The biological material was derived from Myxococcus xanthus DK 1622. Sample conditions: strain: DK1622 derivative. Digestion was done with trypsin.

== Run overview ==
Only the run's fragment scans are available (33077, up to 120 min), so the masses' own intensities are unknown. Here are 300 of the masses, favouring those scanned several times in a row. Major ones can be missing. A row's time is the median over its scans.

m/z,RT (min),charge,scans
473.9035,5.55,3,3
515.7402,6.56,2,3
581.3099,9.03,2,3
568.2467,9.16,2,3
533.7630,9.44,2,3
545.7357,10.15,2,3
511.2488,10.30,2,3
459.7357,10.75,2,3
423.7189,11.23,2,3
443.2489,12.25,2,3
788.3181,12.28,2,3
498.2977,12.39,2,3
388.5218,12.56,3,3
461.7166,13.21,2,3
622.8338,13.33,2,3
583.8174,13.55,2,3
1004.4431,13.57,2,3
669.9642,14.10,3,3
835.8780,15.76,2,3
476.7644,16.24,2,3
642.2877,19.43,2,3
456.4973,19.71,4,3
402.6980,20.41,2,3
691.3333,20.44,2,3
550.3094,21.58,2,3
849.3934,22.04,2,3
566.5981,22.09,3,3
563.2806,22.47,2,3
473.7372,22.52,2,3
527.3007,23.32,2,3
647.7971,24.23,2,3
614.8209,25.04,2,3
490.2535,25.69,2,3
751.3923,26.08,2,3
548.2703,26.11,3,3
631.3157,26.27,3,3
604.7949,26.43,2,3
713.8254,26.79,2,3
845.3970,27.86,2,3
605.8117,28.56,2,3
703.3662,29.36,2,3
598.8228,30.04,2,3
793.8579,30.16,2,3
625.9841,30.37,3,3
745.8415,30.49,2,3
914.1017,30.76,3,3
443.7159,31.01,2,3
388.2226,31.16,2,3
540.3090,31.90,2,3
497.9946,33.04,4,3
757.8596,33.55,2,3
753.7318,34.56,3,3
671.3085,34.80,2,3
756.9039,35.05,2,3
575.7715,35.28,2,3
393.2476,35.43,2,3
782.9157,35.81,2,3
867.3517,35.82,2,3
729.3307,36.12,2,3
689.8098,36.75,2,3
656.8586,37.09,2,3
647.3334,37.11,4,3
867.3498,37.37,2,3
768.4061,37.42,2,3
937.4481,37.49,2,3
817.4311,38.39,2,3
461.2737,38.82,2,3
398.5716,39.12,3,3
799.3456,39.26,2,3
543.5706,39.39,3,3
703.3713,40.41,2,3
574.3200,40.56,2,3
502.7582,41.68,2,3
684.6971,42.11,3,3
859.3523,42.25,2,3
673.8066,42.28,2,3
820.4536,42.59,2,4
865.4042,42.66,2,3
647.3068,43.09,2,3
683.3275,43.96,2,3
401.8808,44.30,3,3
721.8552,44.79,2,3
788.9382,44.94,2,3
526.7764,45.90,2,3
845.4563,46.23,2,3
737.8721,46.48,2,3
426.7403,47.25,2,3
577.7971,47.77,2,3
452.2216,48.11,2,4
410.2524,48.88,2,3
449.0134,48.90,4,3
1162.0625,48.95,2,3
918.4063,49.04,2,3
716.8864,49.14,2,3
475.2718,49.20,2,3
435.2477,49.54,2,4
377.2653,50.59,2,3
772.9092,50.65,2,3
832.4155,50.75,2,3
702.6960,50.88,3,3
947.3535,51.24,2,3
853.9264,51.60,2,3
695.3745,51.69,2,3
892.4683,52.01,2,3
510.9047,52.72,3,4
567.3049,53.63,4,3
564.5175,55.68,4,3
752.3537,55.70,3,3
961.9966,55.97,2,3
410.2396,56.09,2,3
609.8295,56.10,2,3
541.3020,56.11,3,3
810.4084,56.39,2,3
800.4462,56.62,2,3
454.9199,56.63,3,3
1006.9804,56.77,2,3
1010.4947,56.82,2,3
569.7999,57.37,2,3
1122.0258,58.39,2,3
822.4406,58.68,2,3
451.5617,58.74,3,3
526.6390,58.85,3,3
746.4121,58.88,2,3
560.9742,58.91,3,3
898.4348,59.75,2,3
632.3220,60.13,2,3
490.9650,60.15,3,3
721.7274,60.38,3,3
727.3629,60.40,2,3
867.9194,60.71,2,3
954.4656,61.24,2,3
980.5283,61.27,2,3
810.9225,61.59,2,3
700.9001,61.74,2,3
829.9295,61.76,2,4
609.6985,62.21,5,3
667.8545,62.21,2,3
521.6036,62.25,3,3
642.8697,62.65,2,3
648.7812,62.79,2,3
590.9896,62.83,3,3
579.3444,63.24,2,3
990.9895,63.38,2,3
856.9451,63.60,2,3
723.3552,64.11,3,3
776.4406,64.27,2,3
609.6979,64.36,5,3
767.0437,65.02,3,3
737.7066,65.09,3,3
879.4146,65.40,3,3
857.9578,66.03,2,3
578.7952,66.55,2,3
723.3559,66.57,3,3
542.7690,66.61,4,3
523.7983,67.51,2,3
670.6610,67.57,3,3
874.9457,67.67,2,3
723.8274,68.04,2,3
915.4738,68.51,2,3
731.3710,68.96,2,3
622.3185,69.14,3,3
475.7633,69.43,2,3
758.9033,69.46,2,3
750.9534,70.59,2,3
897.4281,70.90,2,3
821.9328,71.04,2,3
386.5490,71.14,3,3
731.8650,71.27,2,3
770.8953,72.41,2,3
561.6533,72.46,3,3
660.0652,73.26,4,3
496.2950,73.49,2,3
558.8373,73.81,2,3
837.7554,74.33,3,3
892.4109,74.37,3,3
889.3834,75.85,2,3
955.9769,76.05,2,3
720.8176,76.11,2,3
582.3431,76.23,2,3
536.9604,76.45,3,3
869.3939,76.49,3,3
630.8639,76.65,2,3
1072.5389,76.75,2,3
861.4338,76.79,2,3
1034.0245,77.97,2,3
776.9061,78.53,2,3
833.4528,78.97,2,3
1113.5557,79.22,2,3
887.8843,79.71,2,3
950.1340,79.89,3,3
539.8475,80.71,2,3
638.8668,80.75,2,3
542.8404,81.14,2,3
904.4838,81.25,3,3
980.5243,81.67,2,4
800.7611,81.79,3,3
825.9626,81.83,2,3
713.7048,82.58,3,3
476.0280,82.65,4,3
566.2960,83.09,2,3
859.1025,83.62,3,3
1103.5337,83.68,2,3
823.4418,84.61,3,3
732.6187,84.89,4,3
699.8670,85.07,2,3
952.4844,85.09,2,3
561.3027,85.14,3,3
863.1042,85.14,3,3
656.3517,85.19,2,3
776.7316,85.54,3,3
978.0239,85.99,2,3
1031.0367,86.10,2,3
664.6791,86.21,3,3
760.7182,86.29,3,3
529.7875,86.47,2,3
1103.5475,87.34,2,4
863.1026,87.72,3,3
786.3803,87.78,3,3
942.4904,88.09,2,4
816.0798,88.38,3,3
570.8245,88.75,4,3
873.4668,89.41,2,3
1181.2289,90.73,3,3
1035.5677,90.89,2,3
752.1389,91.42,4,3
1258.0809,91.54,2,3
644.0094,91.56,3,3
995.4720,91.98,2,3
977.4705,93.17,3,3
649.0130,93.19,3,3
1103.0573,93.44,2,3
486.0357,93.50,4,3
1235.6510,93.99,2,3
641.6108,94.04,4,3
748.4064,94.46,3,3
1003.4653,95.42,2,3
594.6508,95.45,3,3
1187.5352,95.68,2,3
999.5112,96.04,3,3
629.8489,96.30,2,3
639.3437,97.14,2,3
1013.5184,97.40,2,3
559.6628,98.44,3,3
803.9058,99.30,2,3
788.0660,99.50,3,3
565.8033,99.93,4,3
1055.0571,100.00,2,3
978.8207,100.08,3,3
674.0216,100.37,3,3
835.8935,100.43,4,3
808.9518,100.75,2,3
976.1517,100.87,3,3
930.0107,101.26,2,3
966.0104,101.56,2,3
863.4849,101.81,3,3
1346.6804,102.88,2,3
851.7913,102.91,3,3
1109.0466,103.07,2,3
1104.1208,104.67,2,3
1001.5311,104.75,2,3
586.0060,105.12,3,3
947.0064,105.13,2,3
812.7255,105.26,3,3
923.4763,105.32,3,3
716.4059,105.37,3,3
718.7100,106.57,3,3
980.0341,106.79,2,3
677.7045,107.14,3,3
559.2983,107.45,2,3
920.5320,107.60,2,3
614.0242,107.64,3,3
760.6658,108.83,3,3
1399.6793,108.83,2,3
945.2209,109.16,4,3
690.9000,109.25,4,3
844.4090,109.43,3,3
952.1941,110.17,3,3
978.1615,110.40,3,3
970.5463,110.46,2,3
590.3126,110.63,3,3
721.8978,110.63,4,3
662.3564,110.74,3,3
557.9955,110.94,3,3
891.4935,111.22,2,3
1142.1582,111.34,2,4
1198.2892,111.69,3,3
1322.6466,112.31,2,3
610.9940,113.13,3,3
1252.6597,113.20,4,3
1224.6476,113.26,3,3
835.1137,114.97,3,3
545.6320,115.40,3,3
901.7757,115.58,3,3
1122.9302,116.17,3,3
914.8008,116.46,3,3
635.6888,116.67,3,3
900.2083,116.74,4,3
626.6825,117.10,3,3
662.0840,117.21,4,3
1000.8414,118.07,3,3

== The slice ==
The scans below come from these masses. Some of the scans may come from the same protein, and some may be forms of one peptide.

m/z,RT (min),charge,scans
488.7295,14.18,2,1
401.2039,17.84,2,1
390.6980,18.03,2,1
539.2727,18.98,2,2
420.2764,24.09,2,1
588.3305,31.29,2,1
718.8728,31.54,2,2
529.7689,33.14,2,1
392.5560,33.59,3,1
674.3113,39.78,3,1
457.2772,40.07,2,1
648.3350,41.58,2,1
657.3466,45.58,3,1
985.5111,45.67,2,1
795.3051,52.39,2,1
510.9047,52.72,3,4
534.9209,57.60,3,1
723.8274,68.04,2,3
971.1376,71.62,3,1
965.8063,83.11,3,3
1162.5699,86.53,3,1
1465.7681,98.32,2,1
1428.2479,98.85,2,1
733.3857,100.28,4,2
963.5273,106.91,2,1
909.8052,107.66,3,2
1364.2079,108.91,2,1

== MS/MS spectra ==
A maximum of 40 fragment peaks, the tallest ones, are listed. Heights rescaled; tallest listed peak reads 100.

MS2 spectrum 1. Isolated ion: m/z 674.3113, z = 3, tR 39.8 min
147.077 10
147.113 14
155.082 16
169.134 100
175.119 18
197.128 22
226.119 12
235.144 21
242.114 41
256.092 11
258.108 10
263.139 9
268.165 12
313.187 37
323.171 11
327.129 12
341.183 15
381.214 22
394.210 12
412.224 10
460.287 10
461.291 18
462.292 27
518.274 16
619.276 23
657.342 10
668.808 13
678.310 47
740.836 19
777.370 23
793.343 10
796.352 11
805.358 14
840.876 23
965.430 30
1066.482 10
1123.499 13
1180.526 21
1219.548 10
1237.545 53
Rank 1: SGPVAEGSVGGGTGMVC[+57.0215]HSFK [99%]
Matched peaks:
147.077 10 ?
147.113 14 y1+
155.082 16 GP internal
169.134 100 PV-CO internal
175.119 18 ?
197.128 22 PV internal
226.119 12 ?
235.144 21 ?
242.114 41 b3+
256.092 11 ?
258.108 10 AEG internal
263.139 9 ?
268.165 12 PVA internal
313.187 37 a4+
323.171 11 b4-H2O+
327.129 12 ?
341.183 15 b4+
381.214 22 y3+
394.210 12 b5-H2O+
412.224 10 b5+
460.287 10 ?
461.291 18 ?
462.292 27 ?
518.274 16 y4+
619.276 23 y12++
657.342 10 ?
668.808 13 y13++
678.310 47 y5+
740.836 19 y15++
777.370 23 y6+
793.343 10 ?
796.352 11 y16-H2O++
805.358 14 y16++
840.876 23 y17++
965.430 30 y8+
1066.482 10 y9+
1123.499 13 y10+
1180.526 21 y11+
1219.548 10 y12-H2O+
1237.545 53 y12+

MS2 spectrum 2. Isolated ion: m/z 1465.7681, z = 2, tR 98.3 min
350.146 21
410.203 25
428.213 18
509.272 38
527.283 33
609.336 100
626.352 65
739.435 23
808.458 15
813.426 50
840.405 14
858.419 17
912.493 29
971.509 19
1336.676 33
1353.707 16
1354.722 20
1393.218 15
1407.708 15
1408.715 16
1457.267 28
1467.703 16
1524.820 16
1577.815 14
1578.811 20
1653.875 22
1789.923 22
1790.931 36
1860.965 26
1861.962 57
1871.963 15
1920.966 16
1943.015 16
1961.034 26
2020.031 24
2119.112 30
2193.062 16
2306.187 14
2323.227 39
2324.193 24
Rank 1: LGTAEVESALVAHEAVAEAAVVGFPHDLK [90%]
Matched peaks:
350.146 21 PHD internal
410.203 25 ?
428.213 18 ?
509.272 38 ?
527.283 33 ?
609.336 100 y5+
626.352 65 ?
739.435 23 ?
808.458 15 ?
813.426 50 y7+
840.405 14 b9-H2O+
858.419 17 b9+
912.493 29 y8+
971.509 19 b10+
1336.676 33 ?
1353.707 16 y13+
1354.722 20 y13+ isotope
1393.218 15 ?
1407.708 15 b14+
1408.715 16 b14+ isotope
1457.267 28 ?
1467.703 16 ?
1524.820 16 ?
1577.815 14 b16+
1578.811 20 b16+ isotope
1653.875 22 ?
1789.923 22 y17+
1790.931 36 y17+ isotope
1860.965 26 y18+
1861.962 57 y18+ isotope
1871.963 15 ?
1920.966 16 ?
1943.015 16 y19-NH3+
1961.034 26 ?
2020.031 24 ?
2119.112 30 ?
2193.062 16 ?
2306.187 14 ?
2323.227 39 ?
2324.193 24 ?

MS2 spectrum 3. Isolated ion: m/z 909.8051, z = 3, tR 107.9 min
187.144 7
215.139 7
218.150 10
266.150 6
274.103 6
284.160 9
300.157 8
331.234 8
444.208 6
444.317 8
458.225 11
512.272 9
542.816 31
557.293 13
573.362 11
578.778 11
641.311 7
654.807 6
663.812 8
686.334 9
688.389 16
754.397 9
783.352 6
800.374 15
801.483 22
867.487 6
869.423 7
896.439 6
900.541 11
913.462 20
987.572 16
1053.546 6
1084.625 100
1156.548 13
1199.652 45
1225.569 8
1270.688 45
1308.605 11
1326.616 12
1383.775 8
Rank 1: IASGEVENLGDASTLADPSVLDELLAK [99%]
Matched peaks:
187.144 7 TL-CO internal
215.139 7 TL internal
218.150 10 y2+
266.150 6 PSV-H2O internal
274.103 6 SGE internal
284.160 9 PSV internal
300.157 8 LAD internal
331.234 8 y3+
444.208 6 ?
444.317 8 y4+
458.225 11 b5+
512.272 9 PSVLD internal
542.816 31 y10++
557.293 13 b6+
573.362 11 y5+
578.778 11 ?
641.311 7 PSVLDE internal
654.807 6 ?
663.812 8 ?
686.334 9 b7+
688.389 16 y6+
754.397 9 ?
783.352 6 b8-NH3+
800.374 15 b8+
801.483 22 ?
867.487 6 ?
869.423 7 ?
896.439 6 b9-NH3+
900.541 11 y8+
913.462 20 b9+
987.572 16 y9+
1053.546 6 ?
1084.625 100 y10+
1156.548 13 b12+
1199.652 45 y11+
1225.569 8 b13-H2O+
1270.688 45 y12+
1308.605 11 ?
1326.616 12 b14-H2O+
1383.775 8 y13+

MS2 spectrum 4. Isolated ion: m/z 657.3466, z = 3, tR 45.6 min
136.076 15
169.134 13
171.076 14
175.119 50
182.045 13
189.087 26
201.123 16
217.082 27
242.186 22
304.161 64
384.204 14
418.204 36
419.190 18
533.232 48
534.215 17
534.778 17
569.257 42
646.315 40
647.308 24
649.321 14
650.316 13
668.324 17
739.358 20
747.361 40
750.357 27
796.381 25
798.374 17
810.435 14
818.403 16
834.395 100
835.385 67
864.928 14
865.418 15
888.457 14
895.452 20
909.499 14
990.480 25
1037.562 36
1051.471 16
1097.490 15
Rank 1: LKPPTGTDVAGVSTLDNER [99%]
Matched peaks:
136.076 15 ?
169.134 13 ?
171.076 14 ST-H2O internal
175.119 50 y1+
182.045 13 ?
189.087 26 ST internal
201.123 16 ?
217.082 27 TD internal
242.186 22 b2+
304.161 64 y2+
384.204 14 ?
418.204 36 y3+
419.190 18 ?
533.232 48 y4+
534.215 17 ?
534.778 17 ?
569.257 42 PPTGTD internal
646.315 40 y5+
647.308 24 ?
649.321 14 ?
650.316 13 ?
668.324 17 ?
739.358 20 ?
747.361 40 y6+
750.357 27 ?
796.381 25 ?
798.374 17 ?
810.435 14 b8+
818.403 16 ?
834.395 100 y7+
835.385 67 ?
864.928 14 y17++
865.418 15 ?
888.457 14 ?
895.452 20 ?
909.499 14 b9+
990.480 25 y9+
1037.562 36 b11+
1051.471 16 ?
1097.490 15 ?

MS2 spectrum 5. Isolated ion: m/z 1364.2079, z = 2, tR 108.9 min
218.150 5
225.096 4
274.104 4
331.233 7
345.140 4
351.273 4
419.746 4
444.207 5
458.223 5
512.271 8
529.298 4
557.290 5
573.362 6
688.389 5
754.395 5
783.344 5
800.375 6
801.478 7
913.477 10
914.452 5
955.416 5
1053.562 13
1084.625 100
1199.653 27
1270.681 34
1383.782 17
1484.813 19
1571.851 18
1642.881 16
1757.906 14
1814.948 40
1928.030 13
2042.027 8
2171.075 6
The same neutral mass as scan 3, in a different charge state. The peaks in common include scan 3's y2+, y3+, y5+, y6+, y10+, y11+, y12+ and y13+.
Rank 1: IASGEVENLGDASTLADPSVLDELLAK [90%]
Matched peaks:
218.150 5 y2+
225.096 4 ?
274.104 4 SGE internal
331.233 7 y3+
345.140 4 ASGE internal
351.273 4 ?
419.746 4 ?
444.207 5 ?
458.223 5 b5+
512.271 8 PSVLD internal
529.298 4 a6+
557.290 5 b6+
573.362 6 y5+
688.389 5 y6+
754.395 5 ?
783.344 5 b8-NH3+
800.375 6 b8+
801.478 7 y7+
913.477 10 b9+
914.452 5 ?
955.416 5 ?
1053.562 13 ?
1084.625 100 y10+
1199.653 27 y11+
1270.681 34 y12+
1383.782 17 y13+
1484.813 19 y14+
1571.851 18 y15+
1642.881 16 y16+
1757.906 14 y17+
1814.948 40 y18+
1928.030 13 y19+
2042.027 8 y20+
2171.075 6 y21+

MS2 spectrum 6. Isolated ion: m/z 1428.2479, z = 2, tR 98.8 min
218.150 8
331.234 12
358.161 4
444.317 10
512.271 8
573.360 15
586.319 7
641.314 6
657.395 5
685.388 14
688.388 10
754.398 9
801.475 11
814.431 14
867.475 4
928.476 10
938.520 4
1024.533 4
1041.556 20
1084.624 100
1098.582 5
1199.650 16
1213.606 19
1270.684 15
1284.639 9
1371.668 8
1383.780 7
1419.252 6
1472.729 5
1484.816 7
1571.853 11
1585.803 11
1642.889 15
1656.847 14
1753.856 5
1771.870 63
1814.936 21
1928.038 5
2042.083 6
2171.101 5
Against scan 5, this peptide measures about 128.08 Da heavier. Recurring here: scan 5's y12+, y13+, y14+, y15+, y16+, y18+, y19+ and y21+. Moved by the same mass: scan 5's b8+ to 928.48 (b9+ here), b9+ to 1041.56 (b10+ here).
Rank 1: KIASGEVENLGDASTLADPSVLDELLAK [99%]
Matched peaks:
218.150 8 y2+
331.234 12 y3+
358.161 4 EVE internal
444.317 10 y4+
512.271 8 PSVLD internal
573.360 15 y5+
586.319 7 b6+
641.314 6 PSVLDE internal
657.395 5 a7+
685.388 14 b7+
688.388 10 y6+
754.398 9 ?
801.475 11 y7+
814.431 14 b8+
867.475 4 ?
928.476 10 b9+
938.520 4 ?
1024.533 4 b10-NH3+
1041.556 20 b10+
1084.624 100 y10+
1098.582 5 b11+
1199.650 16 y11+
1213.606 19 b12+
1270.684 15 y12+
1284.639 9 b13+
1371.668 8 b14+
1383.780 7 y13+
1419.252 6 precursor-H2O++
1472.729 5 b15+
1484.816 7 y14+
1571.853 11 y15+
1585.803 11 b16+
1642.889 15 y16+
1656.847 14 b17+
1753.856 5 b18-H2O+
1771.870 63 b18+
1814.936 21 y18+
1928.038 5 y19+
2042.083 6 y20+
2171.101 5 y21+

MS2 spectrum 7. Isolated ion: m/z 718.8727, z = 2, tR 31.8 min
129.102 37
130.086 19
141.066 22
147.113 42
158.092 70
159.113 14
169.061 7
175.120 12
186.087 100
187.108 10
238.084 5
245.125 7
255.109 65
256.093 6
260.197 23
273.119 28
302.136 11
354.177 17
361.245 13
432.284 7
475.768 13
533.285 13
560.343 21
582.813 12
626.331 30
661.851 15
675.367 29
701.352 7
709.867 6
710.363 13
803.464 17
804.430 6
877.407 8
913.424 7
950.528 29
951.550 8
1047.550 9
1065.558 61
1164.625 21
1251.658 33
Rank 1: NASVDFKDQATLK [99%]
Matched peaks:
129.102 37 y1-H2O+
130.086 19 y1-NH3+
141.066 22 ?
147.113 42 y1+
158.092 70 a2+
159.113 14 SV-CO internal
169.061 7 b2-NH3+
175.120 12 ?
186.087 100 b2+
187.108 10 SV internal
238.084 5 ?
245.125 7 a3+
255.109 65 b3-H2O+
256.093 6 b3-NH3+
260.197 23 y2+
273.119 28 b3+
302.136 11 SVD internal
354.177 17 b4-H2O+
361.245 13 y3+
432.284 7 y4+
475.768 13 y8++
533.285 13 y9++
560.343 21 y5+
582.813 12 y10++
626.331 30 y11++
661.851 15 y12++
675.367 29 y6+
701.352 7 ?
709.867 6 precursor-H2O++
710.363 13 precursor-NH3++
803.464 17 y7+
804.430 6 ?
877.407 8 b8+
913.424 7 ?
950.528 29 y8+
951.550 8 ?
1047.550 9 y9-H2O+
1065.558 61 y9+
1164.625 21 y10+
1251.658 33 y11+

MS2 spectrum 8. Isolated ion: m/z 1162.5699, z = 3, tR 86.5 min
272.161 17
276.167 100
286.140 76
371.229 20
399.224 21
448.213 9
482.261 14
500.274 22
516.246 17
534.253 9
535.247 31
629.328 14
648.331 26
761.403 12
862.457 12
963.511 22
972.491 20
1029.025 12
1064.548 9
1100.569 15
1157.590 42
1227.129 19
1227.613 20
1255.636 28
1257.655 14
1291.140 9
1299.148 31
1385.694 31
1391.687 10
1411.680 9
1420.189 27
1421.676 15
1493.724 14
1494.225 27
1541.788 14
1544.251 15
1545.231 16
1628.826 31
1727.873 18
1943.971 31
Rank 1: DLGITFGGQSGPNNAITDVSGVEVGHTTLISGDTR [90%]
Matched peaks:
272.161 17 GIT internal
276.167 100 y2+
286.140 76 b3+
371.229 20 a4+
399.224 21 b4+
448.213 9 y4+
482.261 14 y9++
500.274 22 b5+
516.246 17 ?
534.253 9 ?
535.247 31 y5+
629.328 14 b6-H2O+
648.331 26 y6+
761.403 12 y7+
862.457 12 y8+
963.511 22 y9+
972.491 20 y19++
1029.025 12 y20++
1064.548 9 y21++
1100.569 15 y10+
1157.590 42 y11+
1227.129 19 y24++
1227.613 20 ?
1255.636 28 y25++
1257.655 14 ?
1291.140 9 ?
1299.148 31 y26++
1385.694 31 y13+
1391.687 10 y28++
1411.680 9 b15-H2O+
1420.189 27 y29++
1421.676 15 ?
1493.724 14 y30++
1494.225 27 y30++ isotope
1541.788 14 y15+
1544.251 15 y31++
1545.231 16 ?
1628.826 31 y16+
1727.873 18 y17+
1943.971 31 y19+

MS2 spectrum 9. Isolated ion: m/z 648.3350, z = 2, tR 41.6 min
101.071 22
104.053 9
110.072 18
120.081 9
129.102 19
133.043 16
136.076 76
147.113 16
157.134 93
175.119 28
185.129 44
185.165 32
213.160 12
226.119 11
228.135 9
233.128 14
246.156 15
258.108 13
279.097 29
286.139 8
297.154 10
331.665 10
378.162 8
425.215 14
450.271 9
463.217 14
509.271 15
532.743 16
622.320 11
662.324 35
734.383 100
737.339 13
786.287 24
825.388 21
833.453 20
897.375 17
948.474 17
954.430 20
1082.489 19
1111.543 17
Rank 1: AIYDVPQAQYK [99%]
Matched peaks:
101.071 22 Imm-Q
104.053 9 ?
110.072 18 ?
120.081 9 ?
129.102 19 y1-H2O+
133.043 16 ?
136.076 76 Imm-Y
147.113 16 y1+
157.134 93 a2+
175.119 28 ?
185.129 44 b2+
185.165 32 ?
213.160 12 ?
226.119 11 PQ internal
228.135 9 ?
233.128 14 ?
246.156 15 ?
258.108 13 ?
279.097 29 YD internal
286.139 8 ?
297.154 10 PQA internal
331.665 10 ?
378.162 8 ?
425.215 14 PQAQ internal
450.271 9 ?
463.217 14 b4+
509.271 15 y4+
532.743 16 ?
622.320 11 ?
662.324 35 ?
734.383 100 y6+
737.339 13 ?
786.287 24 ?
825.388 21 ?
833.453 20 y7+
897.375 17 ?
948.474 17 y8+
954.430 20 ?
1082.489 19 ?
1111.543 17 y9+

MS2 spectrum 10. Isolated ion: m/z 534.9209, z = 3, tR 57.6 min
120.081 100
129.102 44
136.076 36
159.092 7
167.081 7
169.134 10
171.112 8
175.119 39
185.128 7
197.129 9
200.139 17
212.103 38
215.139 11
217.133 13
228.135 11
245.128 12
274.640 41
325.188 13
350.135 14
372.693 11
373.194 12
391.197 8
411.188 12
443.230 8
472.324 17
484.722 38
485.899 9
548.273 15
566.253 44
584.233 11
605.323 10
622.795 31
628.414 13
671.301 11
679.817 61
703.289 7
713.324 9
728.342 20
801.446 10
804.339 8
Rank 1: FPNLYFTGDGC[+57.0215]RR [99%]
Matched peaks:
120.081 100 Imm-F
129.102 44 ?
136.076 36 Imm-Y
159.092 7 ?
167.081 7 ?
169.134 10 ?
171.112 8 ?
175.119 39 y1+
185.128 7 ?
197.129 9 ?
200.139 17 NL-CO internal
212.103 38 PN internal
215.139 11 ?
217.133 13 a2+
228.135 11 NL internal
245.128 12 b2+
274.640 41 y4++
325.188 13 PNL internal
350.135 14 ?
372.693 11 ?
373.194 12 ?
391.197 8 NLY internal
411.188 12 y7++
443.230 8 ?
472.324 17 ?
484.722 38 y8++
485.899 9 y12+++
548.273 15 y4+
566.253 44 y9++
584.233 11 ?
605.323 10 ?
622.795 31 y10++
628.414 13 ?
671.301 11 y11-NH3++
679.817 61 y11++
703.289 7 y6-NH3+
713.324 9 ?
728.342 20 y12++
801.446 10 ?
804.339 8 y7-NH3+

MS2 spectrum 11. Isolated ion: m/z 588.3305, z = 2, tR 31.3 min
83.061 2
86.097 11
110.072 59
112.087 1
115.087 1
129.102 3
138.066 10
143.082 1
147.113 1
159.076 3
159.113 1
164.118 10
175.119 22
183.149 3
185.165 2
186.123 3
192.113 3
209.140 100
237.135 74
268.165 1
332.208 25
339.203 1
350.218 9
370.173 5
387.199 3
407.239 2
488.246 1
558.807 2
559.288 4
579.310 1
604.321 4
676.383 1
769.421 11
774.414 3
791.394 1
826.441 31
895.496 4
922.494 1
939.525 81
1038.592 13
Rank 1: HVIGPIATPDR [99%]
Matched peaks:
83.061 2 ?
86.097 11 Imm-L/I
110.072 59 Imm-H
112.087 1 Imm-R-NH3
115.087 1 ?
129.102 3 ?
138.066 10 ?
143.082 1 ?
147.113 1 ?
159.076 3 ?
159.113 1 ?
164.118 10 ?
175.119 22 y1+
183.149 3 ?
185.165 2 ?
186.123 3 ?
192.113 3 ?
209.140 100 a2+
237.135 74 b2+
268.165 1 IGP internal
332.208 25 b3-H2O+
339.203 1 GPIA internal
350.218 9 b3+
370.173 5 y3-NH3+
387.199 3 y3+
407.239 2 b4+
488.246 1 y4+
558.807 2 ?
559.288 4 y5+
579.310 1 ?
604.321 4 ?
676.383 1 ?
769.421 11 y7+
774.414 3 ?
791.394 1 ?
826.441 31 y8+
895.496 4 ?
922.494 1 y9-NH3+
939.525 81 y9+
1038.592 13 y10+

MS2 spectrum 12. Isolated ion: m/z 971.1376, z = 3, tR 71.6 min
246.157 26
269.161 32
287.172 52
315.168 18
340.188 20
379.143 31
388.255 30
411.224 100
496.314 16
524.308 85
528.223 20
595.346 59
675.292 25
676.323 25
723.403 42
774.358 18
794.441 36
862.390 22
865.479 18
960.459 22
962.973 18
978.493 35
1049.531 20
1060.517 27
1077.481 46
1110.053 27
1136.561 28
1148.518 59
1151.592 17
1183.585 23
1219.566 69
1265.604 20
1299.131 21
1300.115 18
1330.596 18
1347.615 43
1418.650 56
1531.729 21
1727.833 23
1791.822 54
Rank 1: GTGVC[+57.0215]AFVTVKPDWQESASEQM[+15.9949]VGALK [85%] / other [15%]
Matched peaks:
246.157 26 ?
269.161 32 ?
287.172 52 a4+
315.168 18 b4+
340.188 20 ?
379.143 31 C[+57.0215]AF internal
388.255 30 y4+
411.224 100 ?
496.314 16 ?
524.308 85 ?
528.223 20 b6-H2O+
595.346 59 ?
675.292 25 b7-H2O+
676.323 25 ?
723.403 42 ?
774.358 18 b8-H2O+
794.441 36 ?
862.390 22 ?
865.479 18 ?
960.459 22 y17++
962.973 18 ?
978.493 35 y9+
1049.531 20 y10+
1060.517 27 y19++
1077.481 46 ?
1110.053 27 y20++
1136.561 28 y11+
1148.518 59 ?
1151.592 17 y21-CH4SO++
1183.585 23 y21++
1219.566 69 ?
1265.604 20 y12+
1299.131 21 y23++
1300.115 18 ?
1330.596 18 ?
1347.615 43 ?
1418.650 56 ?
1531.729 21 ?
1727.833 23 y16-CH4SO+
1791.822 54 y16+

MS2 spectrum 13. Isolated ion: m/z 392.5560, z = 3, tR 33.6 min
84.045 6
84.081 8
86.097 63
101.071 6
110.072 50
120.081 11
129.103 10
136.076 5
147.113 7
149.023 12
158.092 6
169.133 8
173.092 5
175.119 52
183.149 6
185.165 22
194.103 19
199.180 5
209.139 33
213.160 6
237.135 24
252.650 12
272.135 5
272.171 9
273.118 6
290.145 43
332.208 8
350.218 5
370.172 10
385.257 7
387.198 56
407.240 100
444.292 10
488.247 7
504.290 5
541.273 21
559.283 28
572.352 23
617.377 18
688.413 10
Same neutral mass as scan 11, at another charge, but 2 min later. Recurring here: scan 11's b2+, b3+, b4+, y1+, y3+, y4+ and y5+.
Rank 1: HVIGPIATPDR [99%]
Matched peaks:
84.045 6 ?
84.081 8 ?
86.097 63 Imm-L/I
101.071 6 ?
110.072 50 Imm-H
120.081 11 ?
129.103 10 ?
136.076 5 ?
147.113 7 ?
149.023 12 ?
158.092 6 y1-NH3+
169.133 8 ?
173.092 5 AT internal
175.119 52 y1+
183.149 6 ?
185.165 22 VI-CO internal
194.103 19 y3++
199.180 5 ?
209.139 33 a2+
213.160 6 VI internal
237.135 24 b2+
252.650 12 b5++
272.135 5 y2-H2O+
272.171 9 ?
273.118 6 y2-NH3+
290.145 43 y2+
332.208 8 b3-H2O+
350.218 5 b3+
370.172 10 y3-NH3+
385.257 7 ?
387.198 56 y3+
407.240 100 b4+
444.292 10 ?
488.247 7 y4+
504.290 5 b5+
541.273 21 y5-H2O+
559.283 28 y5+
572.352 23 ?
617.377 18 b6+
688.413 10 b7+

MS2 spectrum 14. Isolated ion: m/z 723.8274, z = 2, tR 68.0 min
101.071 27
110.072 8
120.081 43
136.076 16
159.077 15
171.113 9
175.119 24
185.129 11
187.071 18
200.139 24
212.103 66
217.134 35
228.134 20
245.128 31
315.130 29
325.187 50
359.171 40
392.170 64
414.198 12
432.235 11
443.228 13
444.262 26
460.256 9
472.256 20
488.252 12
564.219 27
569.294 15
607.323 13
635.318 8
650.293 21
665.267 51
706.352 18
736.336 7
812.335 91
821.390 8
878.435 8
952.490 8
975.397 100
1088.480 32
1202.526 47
Against scan 10, the neutral mass is about 156.10 Da lighter. The peaks in common include that scan's b2+ and y1+. Moved by the same mass, divided by the ion's charge: that scan's y4+ to 392.17 (y3+ here), y12++ to 650.29 (y11++ here).
Rank 1: FPNLYFTGDGC[+57.0215]R [99%]
Matched peaks:
101.071 27 ?
110.072 8 ?
120.081 43 Imm-F
136.076 16 Imm-Y
159.077 15 TG internal
171.113 9 ?
175.119 24 y1+
185.129 11 ?
187.071 18 ?
200.139 24 NL-CO internal
212.103 66 PN internal
217.134 35 a2+
228.134 20 NL internal
245.128 31 b2+
315.130 29 ?
325.187 50 PNL internal
359.171 40 b3+
392.170 64 y3+
414.198 12 ?
432.235 11 ?
443.228 13 ?
444.262 26 a4+
460.256 9 ?
472.256 20 b4+
488.252 12 PNLY internal
564.219 27 y5+
569.294 15 ?
607.323 13 a5+
635.318 8 b5+
650.293 21 y11++
665.267 51 y6+
706.352 18 ?
736.336 7 ?
812.335 91 y7+
821.390 8 ?
878.435 8 ?
952.490 8 ?
975.397 100 y8+
1088.480 32 y9+
1202.526 47 y10+

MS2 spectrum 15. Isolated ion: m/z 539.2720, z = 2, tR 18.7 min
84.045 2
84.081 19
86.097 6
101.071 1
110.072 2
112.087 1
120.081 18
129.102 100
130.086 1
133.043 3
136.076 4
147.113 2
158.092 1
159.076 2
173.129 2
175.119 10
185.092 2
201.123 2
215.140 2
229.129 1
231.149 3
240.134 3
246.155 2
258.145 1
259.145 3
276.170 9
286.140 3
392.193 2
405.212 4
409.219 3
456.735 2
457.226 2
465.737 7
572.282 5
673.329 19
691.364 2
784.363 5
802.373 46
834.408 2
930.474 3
Rank 1: FKETYYAR [99%]
Matched peaks:
84.045 2 Imm-E-H2O
84.081 19 Imm-K-NH3
86.097 6 ?
101.071 1 ?
110.072 2 ?
112.087 1 Imm-R-NH3
120.081 18 Imm-F
129.102 100 ?
130.086 1 ?
133.043 3 ?
136.076 4 Imm-Y
147.113 2 ?
158.092 1 y1-NH3+
159.076 2 ?
173.129 2 ?
175.119 10 y1+
185.092 2 ?
201.123 2 ?
215.140 2 ?
229.129 1 y2-NH3+
231.149 3 ?
240.134 3 KE-H2O internal
246.155 2 y2+
258.145 1 KE internal
259.145 3 b2-NH3+
276.170 9 b2+
286.140 3 ?
392.193 2 y3-NH3+
405.212 4 b3+
409.219 3 y3+
456.735 2 y7-H2O++
457.226 2 y7-NH3++
465.737 7 y7++
572.282 5 y4+
673.329 19 y5+
691.364 2 ?
784.363 5 y6-H2O+
802.373 46 y6+
834.408 2 ?
930.474 3 y7+

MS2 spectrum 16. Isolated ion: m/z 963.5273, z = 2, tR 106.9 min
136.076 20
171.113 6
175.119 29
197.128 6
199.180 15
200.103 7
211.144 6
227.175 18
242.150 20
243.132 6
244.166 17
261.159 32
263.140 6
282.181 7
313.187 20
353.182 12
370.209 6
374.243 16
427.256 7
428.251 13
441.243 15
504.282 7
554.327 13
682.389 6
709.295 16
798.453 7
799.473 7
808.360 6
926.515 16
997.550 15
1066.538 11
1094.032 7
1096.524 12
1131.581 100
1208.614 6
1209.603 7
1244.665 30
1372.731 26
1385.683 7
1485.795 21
Rank 1: AGIAQLQLPLLVMGGSSDR [99%]
Matched peaks:
136.076 20 ?
171.113 6 GI internal
175.119 29 y1+
197.128 6 ?
199.180 15 LL-CO internal
200.103 7 AQ internal
211.144 6 LP internal
227.175 18 LL internal
242.150 20 b3+
243.132 6 ?
244.166 17 ?
261.159 32 ?
263.140 6 ?
282.181 7 ?
313.187 20 b4+
353.182 12 ?
370.209 6 QLQ internal
374.243 16 ?
427.256 7 ?
428.251 13 ?
441.243 15 b5+
504.282 7 ?
554.327 13 b6+
682.389 6 b7+
709.295 16 y7+
798.453 7 ?
799.473 7 ?
808.360 6 y8+
926.515 16 ?
997.550 15 ?
1066.538 11 ?
1094.032 7 ?
1096.524 12 ?
1131.581 100 y11+
1208.614 6 ?
1209.603 7 ?
1244.665 30 y12+
1372.731 26 y13+
1385.683 7 ?
1485.795 21 y14+

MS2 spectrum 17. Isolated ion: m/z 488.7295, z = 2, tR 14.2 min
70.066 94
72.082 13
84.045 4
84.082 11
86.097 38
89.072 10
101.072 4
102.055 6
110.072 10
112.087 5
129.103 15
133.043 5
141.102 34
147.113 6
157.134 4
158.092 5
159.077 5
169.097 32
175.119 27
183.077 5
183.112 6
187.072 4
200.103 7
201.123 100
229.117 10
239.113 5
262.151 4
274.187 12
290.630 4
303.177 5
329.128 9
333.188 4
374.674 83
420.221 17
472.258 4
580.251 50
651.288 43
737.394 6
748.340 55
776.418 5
Rank 1: DLPAC[+57.0215]SASR [99%]
Matched peaks:
70.066 94 Imm-P
72.082 13 ?
84.045 4 ?
84.082 11 ?
86.097 38 Imm-L/I
89.072 10 ?
101.072 4 ?
102.055 6 ?
110.072 10 ?
112.087 5 Imm-R-NH3
129.103 15 ?
133.043 5 Imm-C(cam)
141.102 34 PA-CO internal
147.113 6 ?
157.134 4 ?
158.092 5 y1-NH3+
159.077 5 SA internal
169.097 32 PA internal
175.119 27 y1+
183.077 5 ?
183.112 6 ?
187.072 4 ?
200.103 7 ?
201.123 100 a2+
229.117 10 b2+
239.113 5 ?
262.151 4 y2+
274.187 12 ?
290.630 4 y5++
303.177 5 ?
329.128 9 PAC[+57.0215] internal
333.188 4 y3+
374.674 83 y7++
420.221 17 y4+
472.258 4 ?
580.251 50 y5+
651.288 43 y6+
737.394 6 ?
748.340 55 y7+
776.418 5 ?

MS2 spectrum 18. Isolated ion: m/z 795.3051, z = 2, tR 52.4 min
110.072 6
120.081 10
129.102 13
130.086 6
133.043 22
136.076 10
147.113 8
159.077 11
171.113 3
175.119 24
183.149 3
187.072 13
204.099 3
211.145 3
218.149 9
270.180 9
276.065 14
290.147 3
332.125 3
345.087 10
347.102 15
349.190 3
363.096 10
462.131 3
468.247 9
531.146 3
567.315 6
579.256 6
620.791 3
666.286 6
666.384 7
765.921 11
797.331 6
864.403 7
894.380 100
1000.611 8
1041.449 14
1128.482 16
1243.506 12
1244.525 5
Rank 1: DAC[+57.0215]DSFPMSGMTDR [99%]
Matched peaks:
110.072 6 ?
120.081 10 Imm-F
129.102 13 ?
130.086 6 ?
133.043 22 Imm-C(cam)
136.076 10 ?
147.113 8 ?
159.077 11 a2+
171.113 3 ?
175.119 24 y1+
183.149 3 ?
187.072 13 b2+
204.099 3 ?
211.145 3 ?
218.149 9 ?
270.180 9 ?
276.065 14 C[+57.0215]D internal
290.147 3 y2+
332.125 3 ?
345.087 10 C[+57.0215]DS-H2O internal
347.102 15 b3+
349.190 3 ?
363.096 10 C[+57.0215]DS internal
462.131 3 b4+
468.247 9 ?
531.146 3 b5-H2O+
567.315 6 ?
579.256 6 y5+
620.791 3 ?
666.286 6 y6+
666.384 7 ?
765.921 11 ?
797.331 6 y7+
864.403 7 ?
894.380 100 y8+
1000.611 8 ?
1041.449 14 y9+
1128.482 16 y10+
1243.506 12 y11+
1244.525 5 ?

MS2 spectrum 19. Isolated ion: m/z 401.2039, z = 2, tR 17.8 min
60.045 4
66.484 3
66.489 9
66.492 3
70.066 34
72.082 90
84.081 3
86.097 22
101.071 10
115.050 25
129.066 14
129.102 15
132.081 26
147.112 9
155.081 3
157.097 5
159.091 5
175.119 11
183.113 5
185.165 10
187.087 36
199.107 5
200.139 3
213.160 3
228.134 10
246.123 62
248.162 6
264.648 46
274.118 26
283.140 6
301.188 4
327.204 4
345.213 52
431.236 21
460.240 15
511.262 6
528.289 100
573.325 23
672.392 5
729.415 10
Rank 1: SWPGQAR [90%]
Matched peaks:
60.045 4 a1+
66.484 3 ?
66.489 9 ?
66.492 3 ?
70.066 34 Imm-P
72.082 90 ?
84.081 3 ?
86.097 22 ?
101.071 10 Imm-Q
115.050 25 ?
129.066 14 ?
129.102 15 ?
132.081 26 ?
147.112 9 ?
155.081 3 PG internal
157.097 5 ?
159.091 5 Imm-W
175.119 11 y1+
183.113 5 ?
185.165 10 ?
187.087 36 ?
199.107 5 ?
200.139 3 ?
213.160 3 ?
228.134 10 ?
246.123 62 a2+
248.162 6 ?
264.648 46 y5++
274.118 26 b2+
283.140 6 PGQ internal
301.188 4 ?
327.204 4 ?
345.213 52 ?
431.236 21 y4+
460.240 15 ?
511.262 6 y5-NH3+
528.289 100 y5+
573.325 23 ?
672.392 5 ?
729.415 10 ?
Likely also present: AGVIDPTK (2+, m/z 400.73): 129.07 = b2+, 147.11 = y1+, 228.13 = b3+, 248.16 = y2+, 345.21 = y3+, 460.24 = y4+, 573.33 = y5+, 672.39 = y6+, 729.42 = y7+

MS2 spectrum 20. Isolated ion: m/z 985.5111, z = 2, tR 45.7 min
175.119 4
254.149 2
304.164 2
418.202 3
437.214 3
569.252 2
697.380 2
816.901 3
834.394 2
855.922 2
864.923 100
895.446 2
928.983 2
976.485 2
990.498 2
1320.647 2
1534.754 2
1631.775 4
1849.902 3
Same neutral mass as scan 4, in a different charge state and at about the same time. The peaks in common include that scan's y1+, y2+, y3+, y7+, y9+ and y17++.
Rank 1: LKPPTGTDVAGVSTLDNER [99%]
Matched peaks:
175.119 4 y1+
254.149 2 ?
304.164 2 y2+
418.202 3 y3+
437.214 3 ?
569.252 2 ?
697.380 2 ?
816.901 3 ?
834.394 2 y7+
855.922 2 y17-H2O++
864.923 100 y17++
895.446 2 ?
928.983 2 y18++
976.485 2 ?
990.498 2 y9+
1320.647 2 ?
1534.754 2 y15+
1631.775 4 y16+
1849.902 3 ?

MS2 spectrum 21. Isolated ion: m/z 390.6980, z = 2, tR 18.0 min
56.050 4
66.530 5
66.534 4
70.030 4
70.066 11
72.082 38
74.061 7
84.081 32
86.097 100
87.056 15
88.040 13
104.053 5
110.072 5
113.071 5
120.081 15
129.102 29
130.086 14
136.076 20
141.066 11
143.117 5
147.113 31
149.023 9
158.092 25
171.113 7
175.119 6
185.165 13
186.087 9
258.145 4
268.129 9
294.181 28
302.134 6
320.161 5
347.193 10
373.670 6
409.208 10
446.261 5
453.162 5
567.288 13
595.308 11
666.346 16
Compared with scan 7, this peptide measures about 656.35 Da lighter. Recurring here: scan 7's b2+ and y1+. Moved by the same mass: scan 7's y8+ to 294.18 (y2+ here), y9+ to 409.21 (y3+ here), y11+ to 595.31 (y5+ here).
Rank 1: NASVDFK [99%]
Matched peaks:
56.050 4 ?
66.530 5 ?
66.534 4 ?
70.030 4 ?
70.066 11 ?
72.082 38 Imm-V
74.061 7 ?
84.081 32 Imm-K-NH3
86.097 100 ?
87.056 15 a1+
88.040 13 Imm-D
104.053 5 ?
110.072 5 ?
113.071 5 ?
120.081 15 Imm-F
129.102 29 y1-H2O+
130.086 14 y1-NH3+
136.076 20 ?
141.066 11 ?
143.117 5 ?
147.113 31 y1+
149.023 9 ?
158.092 25 a2+
171.113 7 ?
175.119 6 ?
185.165 13 ?
186.087 9 b2+
258.145 4 ASV internal
268.129 9 ?
294.181 28 y2+
302.134 6 SVD internal
320.161 5 ?
347.193 10 ?
373.670 6 ?
409.208 10 y3+
446.261 5 ?
453.162 5 ?
567.288 13 ?
595.308 11 y5+
666.346 16 y6+

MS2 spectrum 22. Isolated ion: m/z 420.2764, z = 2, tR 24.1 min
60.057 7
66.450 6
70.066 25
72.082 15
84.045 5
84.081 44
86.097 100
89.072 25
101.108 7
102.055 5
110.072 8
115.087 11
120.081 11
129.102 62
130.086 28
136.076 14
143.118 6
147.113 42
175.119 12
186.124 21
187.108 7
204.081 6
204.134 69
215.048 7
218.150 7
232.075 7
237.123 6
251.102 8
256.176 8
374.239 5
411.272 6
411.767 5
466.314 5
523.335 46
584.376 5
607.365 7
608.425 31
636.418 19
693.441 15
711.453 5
Rank 1: RVPLGIGK [99%]
Matched peaks:
60.057 7 ?
66.450 6 ?
70.066 25 Imm-P
72.082 15 Imm-V
84.045 5 ?
84.081 44 Imm-K-NH3
86.097 100 Imm-L/I
89.072 25 ?
101.108 7 Imm-K
102.055 5 ?
110.072 8 ?
115.087 11 ?
120.081 11 ?
129.102 62 y1-H2O+
130.086 28 y1-NH3+
136.076 14 ?
143.118 6 ?
147.113 42 y1+
175.119 12 ?
186.124 21 y2-H2O+
187.108 7 y2-NH3+
204.081 6 ?
204.134 69 y2+
215.048 7 ?
218.150 7 ?
232.075 7 ?
237.123 6 ?
251.102 8 ?
256.176 8 b2+
374.239 5 y4+
411.272 6 precursor-H2O++
411.767 5 precursor-NH3++
466.314 5 b4+
523.335 46 b5+
584.376 5 y6+
607.365 7 ?
608.425 31 a6+
636.418 19 b6+
693.441 15 b7+
711.453 5 ?

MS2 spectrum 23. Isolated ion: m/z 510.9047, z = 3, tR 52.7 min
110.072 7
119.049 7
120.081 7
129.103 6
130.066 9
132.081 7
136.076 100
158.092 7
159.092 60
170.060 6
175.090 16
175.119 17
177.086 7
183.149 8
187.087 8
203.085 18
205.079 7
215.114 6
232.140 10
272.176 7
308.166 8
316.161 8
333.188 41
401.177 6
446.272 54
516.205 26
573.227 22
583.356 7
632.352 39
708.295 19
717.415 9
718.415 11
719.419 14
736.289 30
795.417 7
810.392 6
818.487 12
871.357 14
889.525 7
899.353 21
Rank 1: RDEDGYYWITGR [99%]
Matched peaks:
110.072 7 ?
119.049 7 ?
120.081 7 ?
129.103 6 ?
130.066 9 ?
132.081 7 ?
136.076 100 Imm-Y
158.092 7 y1-NH3+
159.092 60 Imm-W
170.060 6 ?
175.090 16 ?
175.119 17 y1+
177.086 7 ?
183.149 8 ?
187.087 8 ?
203.085 18 ?
205.079 7 ?
215.114 6 y2-NH3+
232.140 10 y2+
272.176 7 ?
308.166 8 y5-NH3++
316.161 8 y3-NH3+
333.188 41 y3+
401.177 6 b3+
446.272 54 y4+
516.205 26 b4+
573.227 22 b5+
583.356 7 ?
632.352 39 y5+
708.295 19 a6+
717.415 9 ?
718.415 11 ?
719.419 14 ?
736.289 30 b6+
795.417 7 y6+
810.392 6 ?
818.487 12 ?
871.357 14 a7+
889.525 7 ?
899.353 21 b7+

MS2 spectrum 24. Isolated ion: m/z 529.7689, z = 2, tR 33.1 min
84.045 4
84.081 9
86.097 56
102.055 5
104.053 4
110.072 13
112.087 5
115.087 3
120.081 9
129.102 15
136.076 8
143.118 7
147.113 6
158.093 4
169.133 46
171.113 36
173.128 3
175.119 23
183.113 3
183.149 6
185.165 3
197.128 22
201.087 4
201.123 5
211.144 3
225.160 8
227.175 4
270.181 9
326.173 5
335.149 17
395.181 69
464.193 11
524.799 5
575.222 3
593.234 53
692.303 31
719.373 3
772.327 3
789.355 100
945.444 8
Rank 1: LGVPVEEC[+57.0215]R [99%]
Matched peaks:
84.045 4 Imm-E-H2O
84.081 9 ?
86.097 56 Imm-L/I
102.055 5 Imm-E
104.053 4 ?
110.072 13 ?
112.087 5 Imm-R-NH3
115.087 3 ?
120.081 9 ?
129.102 15 ?
136.076 8 ?
143.118 7 a2+
147.113 6 ?
158.093 4 y1-NH3+
169.133 46 VP-CO internal
171.113 36 b2+
173.128 3 ?
175.119 23 y1+
183.113 3 ?
183.149 6 ?
185.165 3 ?
197.128 22 VP internal
201.087 4 ?
201.123 5 ?
211.144 3 ?
225.160 8 ?
227.175 4 ?
270.181 9 b3+
326.173 5 PVE internal
335.149 17 y2+
395.181 69 y6++
464.193 11 y3+
524.799 5 ?
575.222 3 y4-H2O+
593.234 53 y4+
692.303 31 y5+
719.373 3 ?
772.327 3 y6-NH3+
789.355 100 y6+
945.444 8 y8+

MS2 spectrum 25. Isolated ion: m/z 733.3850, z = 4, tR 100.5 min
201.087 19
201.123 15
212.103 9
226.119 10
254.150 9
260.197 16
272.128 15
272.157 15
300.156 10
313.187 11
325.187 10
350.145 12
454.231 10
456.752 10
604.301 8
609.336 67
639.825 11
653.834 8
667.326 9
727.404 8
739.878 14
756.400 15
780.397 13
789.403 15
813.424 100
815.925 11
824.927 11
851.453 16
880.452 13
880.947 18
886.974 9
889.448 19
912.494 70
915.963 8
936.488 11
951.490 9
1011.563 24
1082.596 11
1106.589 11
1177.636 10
The same neutral mass as scan 2, in a different charge state, but 2 min later. The peaks in common include scan 2's y5+, y7+ and y8+.
Rank 1: LGTAEVESALVAHEAVAEAAVVGFPHDLK [90%]
Matched peaks:
201.087 19 AE internal
201.123 15 ?
212.103 9 ?
226.119 10 ?
254.150 9 b3-H2O+
260.197 16 y2+
272.128 15 ?
272.157 15 b3+
300.156 10 AEV internal
313.187 11 ?
325.187 10 b4-H2O+
350.145 12 PHD internal
454.231 10 b5-H2O+
456.752 10 y8++
604.301 8 ?
609.336 67 y5+
639.825 11 ?
653.834 8 ?
667.326 9 ?
727.404 8 ?
739.878 14 b15++
756.400 15 y6+
780.397 13 b16-H2O++
789.403 15 b16++
813.424 100 y7+
815.925 11 b17-H2O++
824.927 11 b17++
851.453 16 ?
880.452 13 b18-H2O++
880.947 18 b18-H2O++ isotope
886.974 9 ?
889.448 19 b18++
912.494 70 y8+
915.963 8 b19-H2O++
936.488 11 ?
951.490 9 b20-H2O++
1011.563 24 y9+
1082.596 11 y10+
1106.589 11 ?
1177.636 10 ?

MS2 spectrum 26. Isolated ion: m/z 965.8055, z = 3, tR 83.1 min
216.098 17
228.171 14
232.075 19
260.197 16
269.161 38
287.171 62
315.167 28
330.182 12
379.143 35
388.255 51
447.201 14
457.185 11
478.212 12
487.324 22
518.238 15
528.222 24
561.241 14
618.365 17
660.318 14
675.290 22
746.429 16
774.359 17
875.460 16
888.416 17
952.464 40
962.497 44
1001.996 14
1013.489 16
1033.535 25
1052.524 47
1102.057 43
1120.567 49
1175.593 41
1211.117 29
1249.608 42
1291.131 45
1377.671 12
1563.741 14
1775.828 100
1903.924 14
Compared with scan 12, this peptide measures about 16.00 Da lighter. The peaks in common include scan 12's b4+ and y4+. Shifted by that mass, divided by the ion's charge: scan 12's y9+ to 962.50, y10+ to 1033.54, y12+ to 1249.61, y17++ to 952.46, y19++ to 1052.52.
Rank 1: GTGVC[+57.0215]AFVTVKPDWQESASEQMVGALK [99%]
Matched peaks:
216.098 17 b3+
228.171 14 VK internal
232.075 19 C[+57.0215]A internal
260.197 16 y2+
269.161 38 ?
287.171 62 a4+
315.167 28 b4+
330.182 12 ?
379.143 35 C[+57.0215]AF internal
388.255 51 y4+
447.201 14 ?
457.185 11 b5-H2O+
478.212 12 VC[+57.0215]AF internal
487.324 22 y5+
518.238 15 ?
528.222 24 b6-H2O+
561.241 14 ?
618.365 17 y6+
660.318 14 ?
675.290 22 b7-H2O+
746.429 16 y7+
774.359 17 b8-H2O+
875.460 16 y8+
888.416 17 b16++
952.464 40 y17++
962.497 44 y9+
1001.996 14 y18++
1013.489 16 ?
1033.535 25 y10+
1052.524 47 y19++
1102.057 43 y20++
1120.567 49 ?
1175.593 41 y21++
1211.117 29 y22++
1249.608 42 y12+
1291.131 45 y23++
1377.671 12 y13+
1563.741 14 y14+
1775.828 100 b16+
1903.924 14 y17+

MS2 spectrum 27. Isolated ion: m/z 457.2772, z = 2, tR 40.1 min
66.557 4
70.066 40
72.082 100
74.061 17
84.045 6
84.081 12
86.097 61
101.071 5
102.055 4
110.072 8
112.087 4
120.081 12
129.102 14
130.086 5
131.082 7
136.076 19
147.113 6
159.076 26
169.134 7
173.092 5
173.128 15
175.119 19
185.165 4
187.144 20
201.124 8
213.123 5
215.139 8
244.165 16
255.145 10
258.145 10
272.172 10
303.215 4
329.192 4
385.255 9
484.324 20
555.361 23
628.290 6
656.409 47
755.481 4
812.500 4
Rank 1: TGVTAVLPR [99%]
Matched peaks:
66.557 4 ?
70.066 40 Imm-P
72.082 100 Imm-V
74.061 17 a1+
84.045 6 ?
84.081 12 ?
86.097 61 Imm-L/I
101.071 5 ?
102.055 4 ?
110.072 8 ?
112.087 4 Imm-R-NH3
120.081 12 ?
129.102 14 ?
130.086 5 ?
131.082 7 a2+
136.076 19 ?
147.113 6 ?
159.076 26 b2+
169.134 7 ?
173.092 5 TA internal
173.128 15 VT-CO internal
175.119 19 y1+
185.165 4 ?
187.144 20 ?
201.124 8 VT internal
213.123 5 ?
215.139 8 ?
244.165 16 ?
255.145 10 y2-NH3+
258.145 10 b3+
272.172 10 y2+
303.215 4 ?
329.192 4 ?
385.255 9 y3+
484.324 20 y4+
555.361 23 y5+
628.290 6 ?
656.409 47 y6+
755.481 4 y7+
812.500 4 y8+

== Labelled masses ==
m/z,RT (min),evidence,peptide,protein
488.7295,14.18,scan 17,DLPAC[+57.0215]SASR,dmpA
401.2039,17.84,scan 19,SWPGQAR,acsA
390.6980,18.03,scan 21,NASVDFK,rpsR
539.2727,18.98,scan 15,FKETYYAR,acsA
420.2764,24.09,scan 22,RVPLGIGK,dmpA
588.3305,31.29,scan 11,HVIGPIATPDR,acsA
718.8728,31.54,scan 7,NASVDFKDQATLK,rpsR
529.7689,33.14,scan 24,LGVPVEEC[+57.0215]R,phosphoglycolate phosphatase (Q1D7V8)
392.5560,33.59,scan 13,HVIGPIATPDR,acsA
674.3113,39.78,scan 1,SGPVAEGSVGGGTGMVC[+57.0215]HSFK,dmpA
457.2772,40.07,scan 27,TGVTAVLPR,dmpA
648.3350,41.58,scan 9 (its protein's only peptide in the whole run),AIYDVPQAQYK,"ABC transporter, ATP-binding protein (Q1CZN5) (rests on one peptide)"
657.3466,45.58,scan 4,LKPPTGTDVAGVSTLDNER,dmpA
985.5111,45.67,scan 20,LKPPTGTDVAGVSTLDNER,dmpA
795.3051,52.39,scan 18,DAC[+57.0215]DSFPMSGMTDR,phosphoglycolate phosphatase (Q1D7V8)
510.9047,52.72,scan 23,RDEDGYYWITGR,acsA
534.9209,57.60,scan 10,FPNLYFTGDGC[+57.0215]RR,acsA
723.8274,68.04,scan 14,FPNLYFTGDGC[+57.0215]R,acsA
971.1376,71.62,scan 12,GTGVC[+57.0215]AFVTVKPDWQESASEQM[+15.9949]VGALK,acsA
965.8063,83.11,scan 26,GTGVC[+57.0215]AFVTVKPDWQESASEQMVGALK,acsA
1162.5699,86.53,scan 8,DLGITFGGQSGPNNAITDVSGVEVGHTTLISGDTR,dmpA
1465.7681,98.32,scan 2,LGTAEVESALVAHEAVAEAAVVGFPHDLK,acsA
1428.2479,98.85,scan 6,KIASGEVENLGDASTLADPSVLDELLAK,acsA
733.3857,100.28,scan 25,LGTAEVESALVAHEAVAEAAVVGFPHDLK,acsA
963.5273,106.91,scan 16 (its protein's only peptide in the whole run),AGIAQLQLPLLVMGGSSDR,"Hydrolase, alpha/beta fold family (Q1DCD0) (rests on one peptide)"
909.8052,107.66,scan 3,IASGEVENLGDASTLADPSVLDELLAK,acsA
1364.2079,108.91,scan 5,IASGEVENLGDASTLADPSVLDELLAK,acsA

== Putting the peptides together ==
- Scans 1, 4, 8, 17, 20, 22 and 27: 6 peptides of D-aminopeptidase (dmpA, Q1D8F1). These scans cover residues 36-70, 80-88, 189-209, 273-281, 316-323 and 344-362 of its 419 residues.
- Scans 2, 3, 5, 6, 10, 11, 12, 13, 14, 15, 19, 23, 25 and 26: 10 peptides of Acetyl-coenzyme A synthetase (acsA, Q1D030). These scans cover residues 469-475, 484-515, 527-582, 587-597 and 619-646 of its 654 residues.
- Scans 7 and 21: 2 peptides of Small ribosomal subunit protein bS18 (rpsR, Q1D290). These scans cover residues 74-86 of its 131 residues.
- Scans 18 and 24: 2 peptides of phosphoglycolate phosphatase (MXAN_3057, Q1D7V8). These scans cover residues 40-53 and 167-175 of its 234 residues.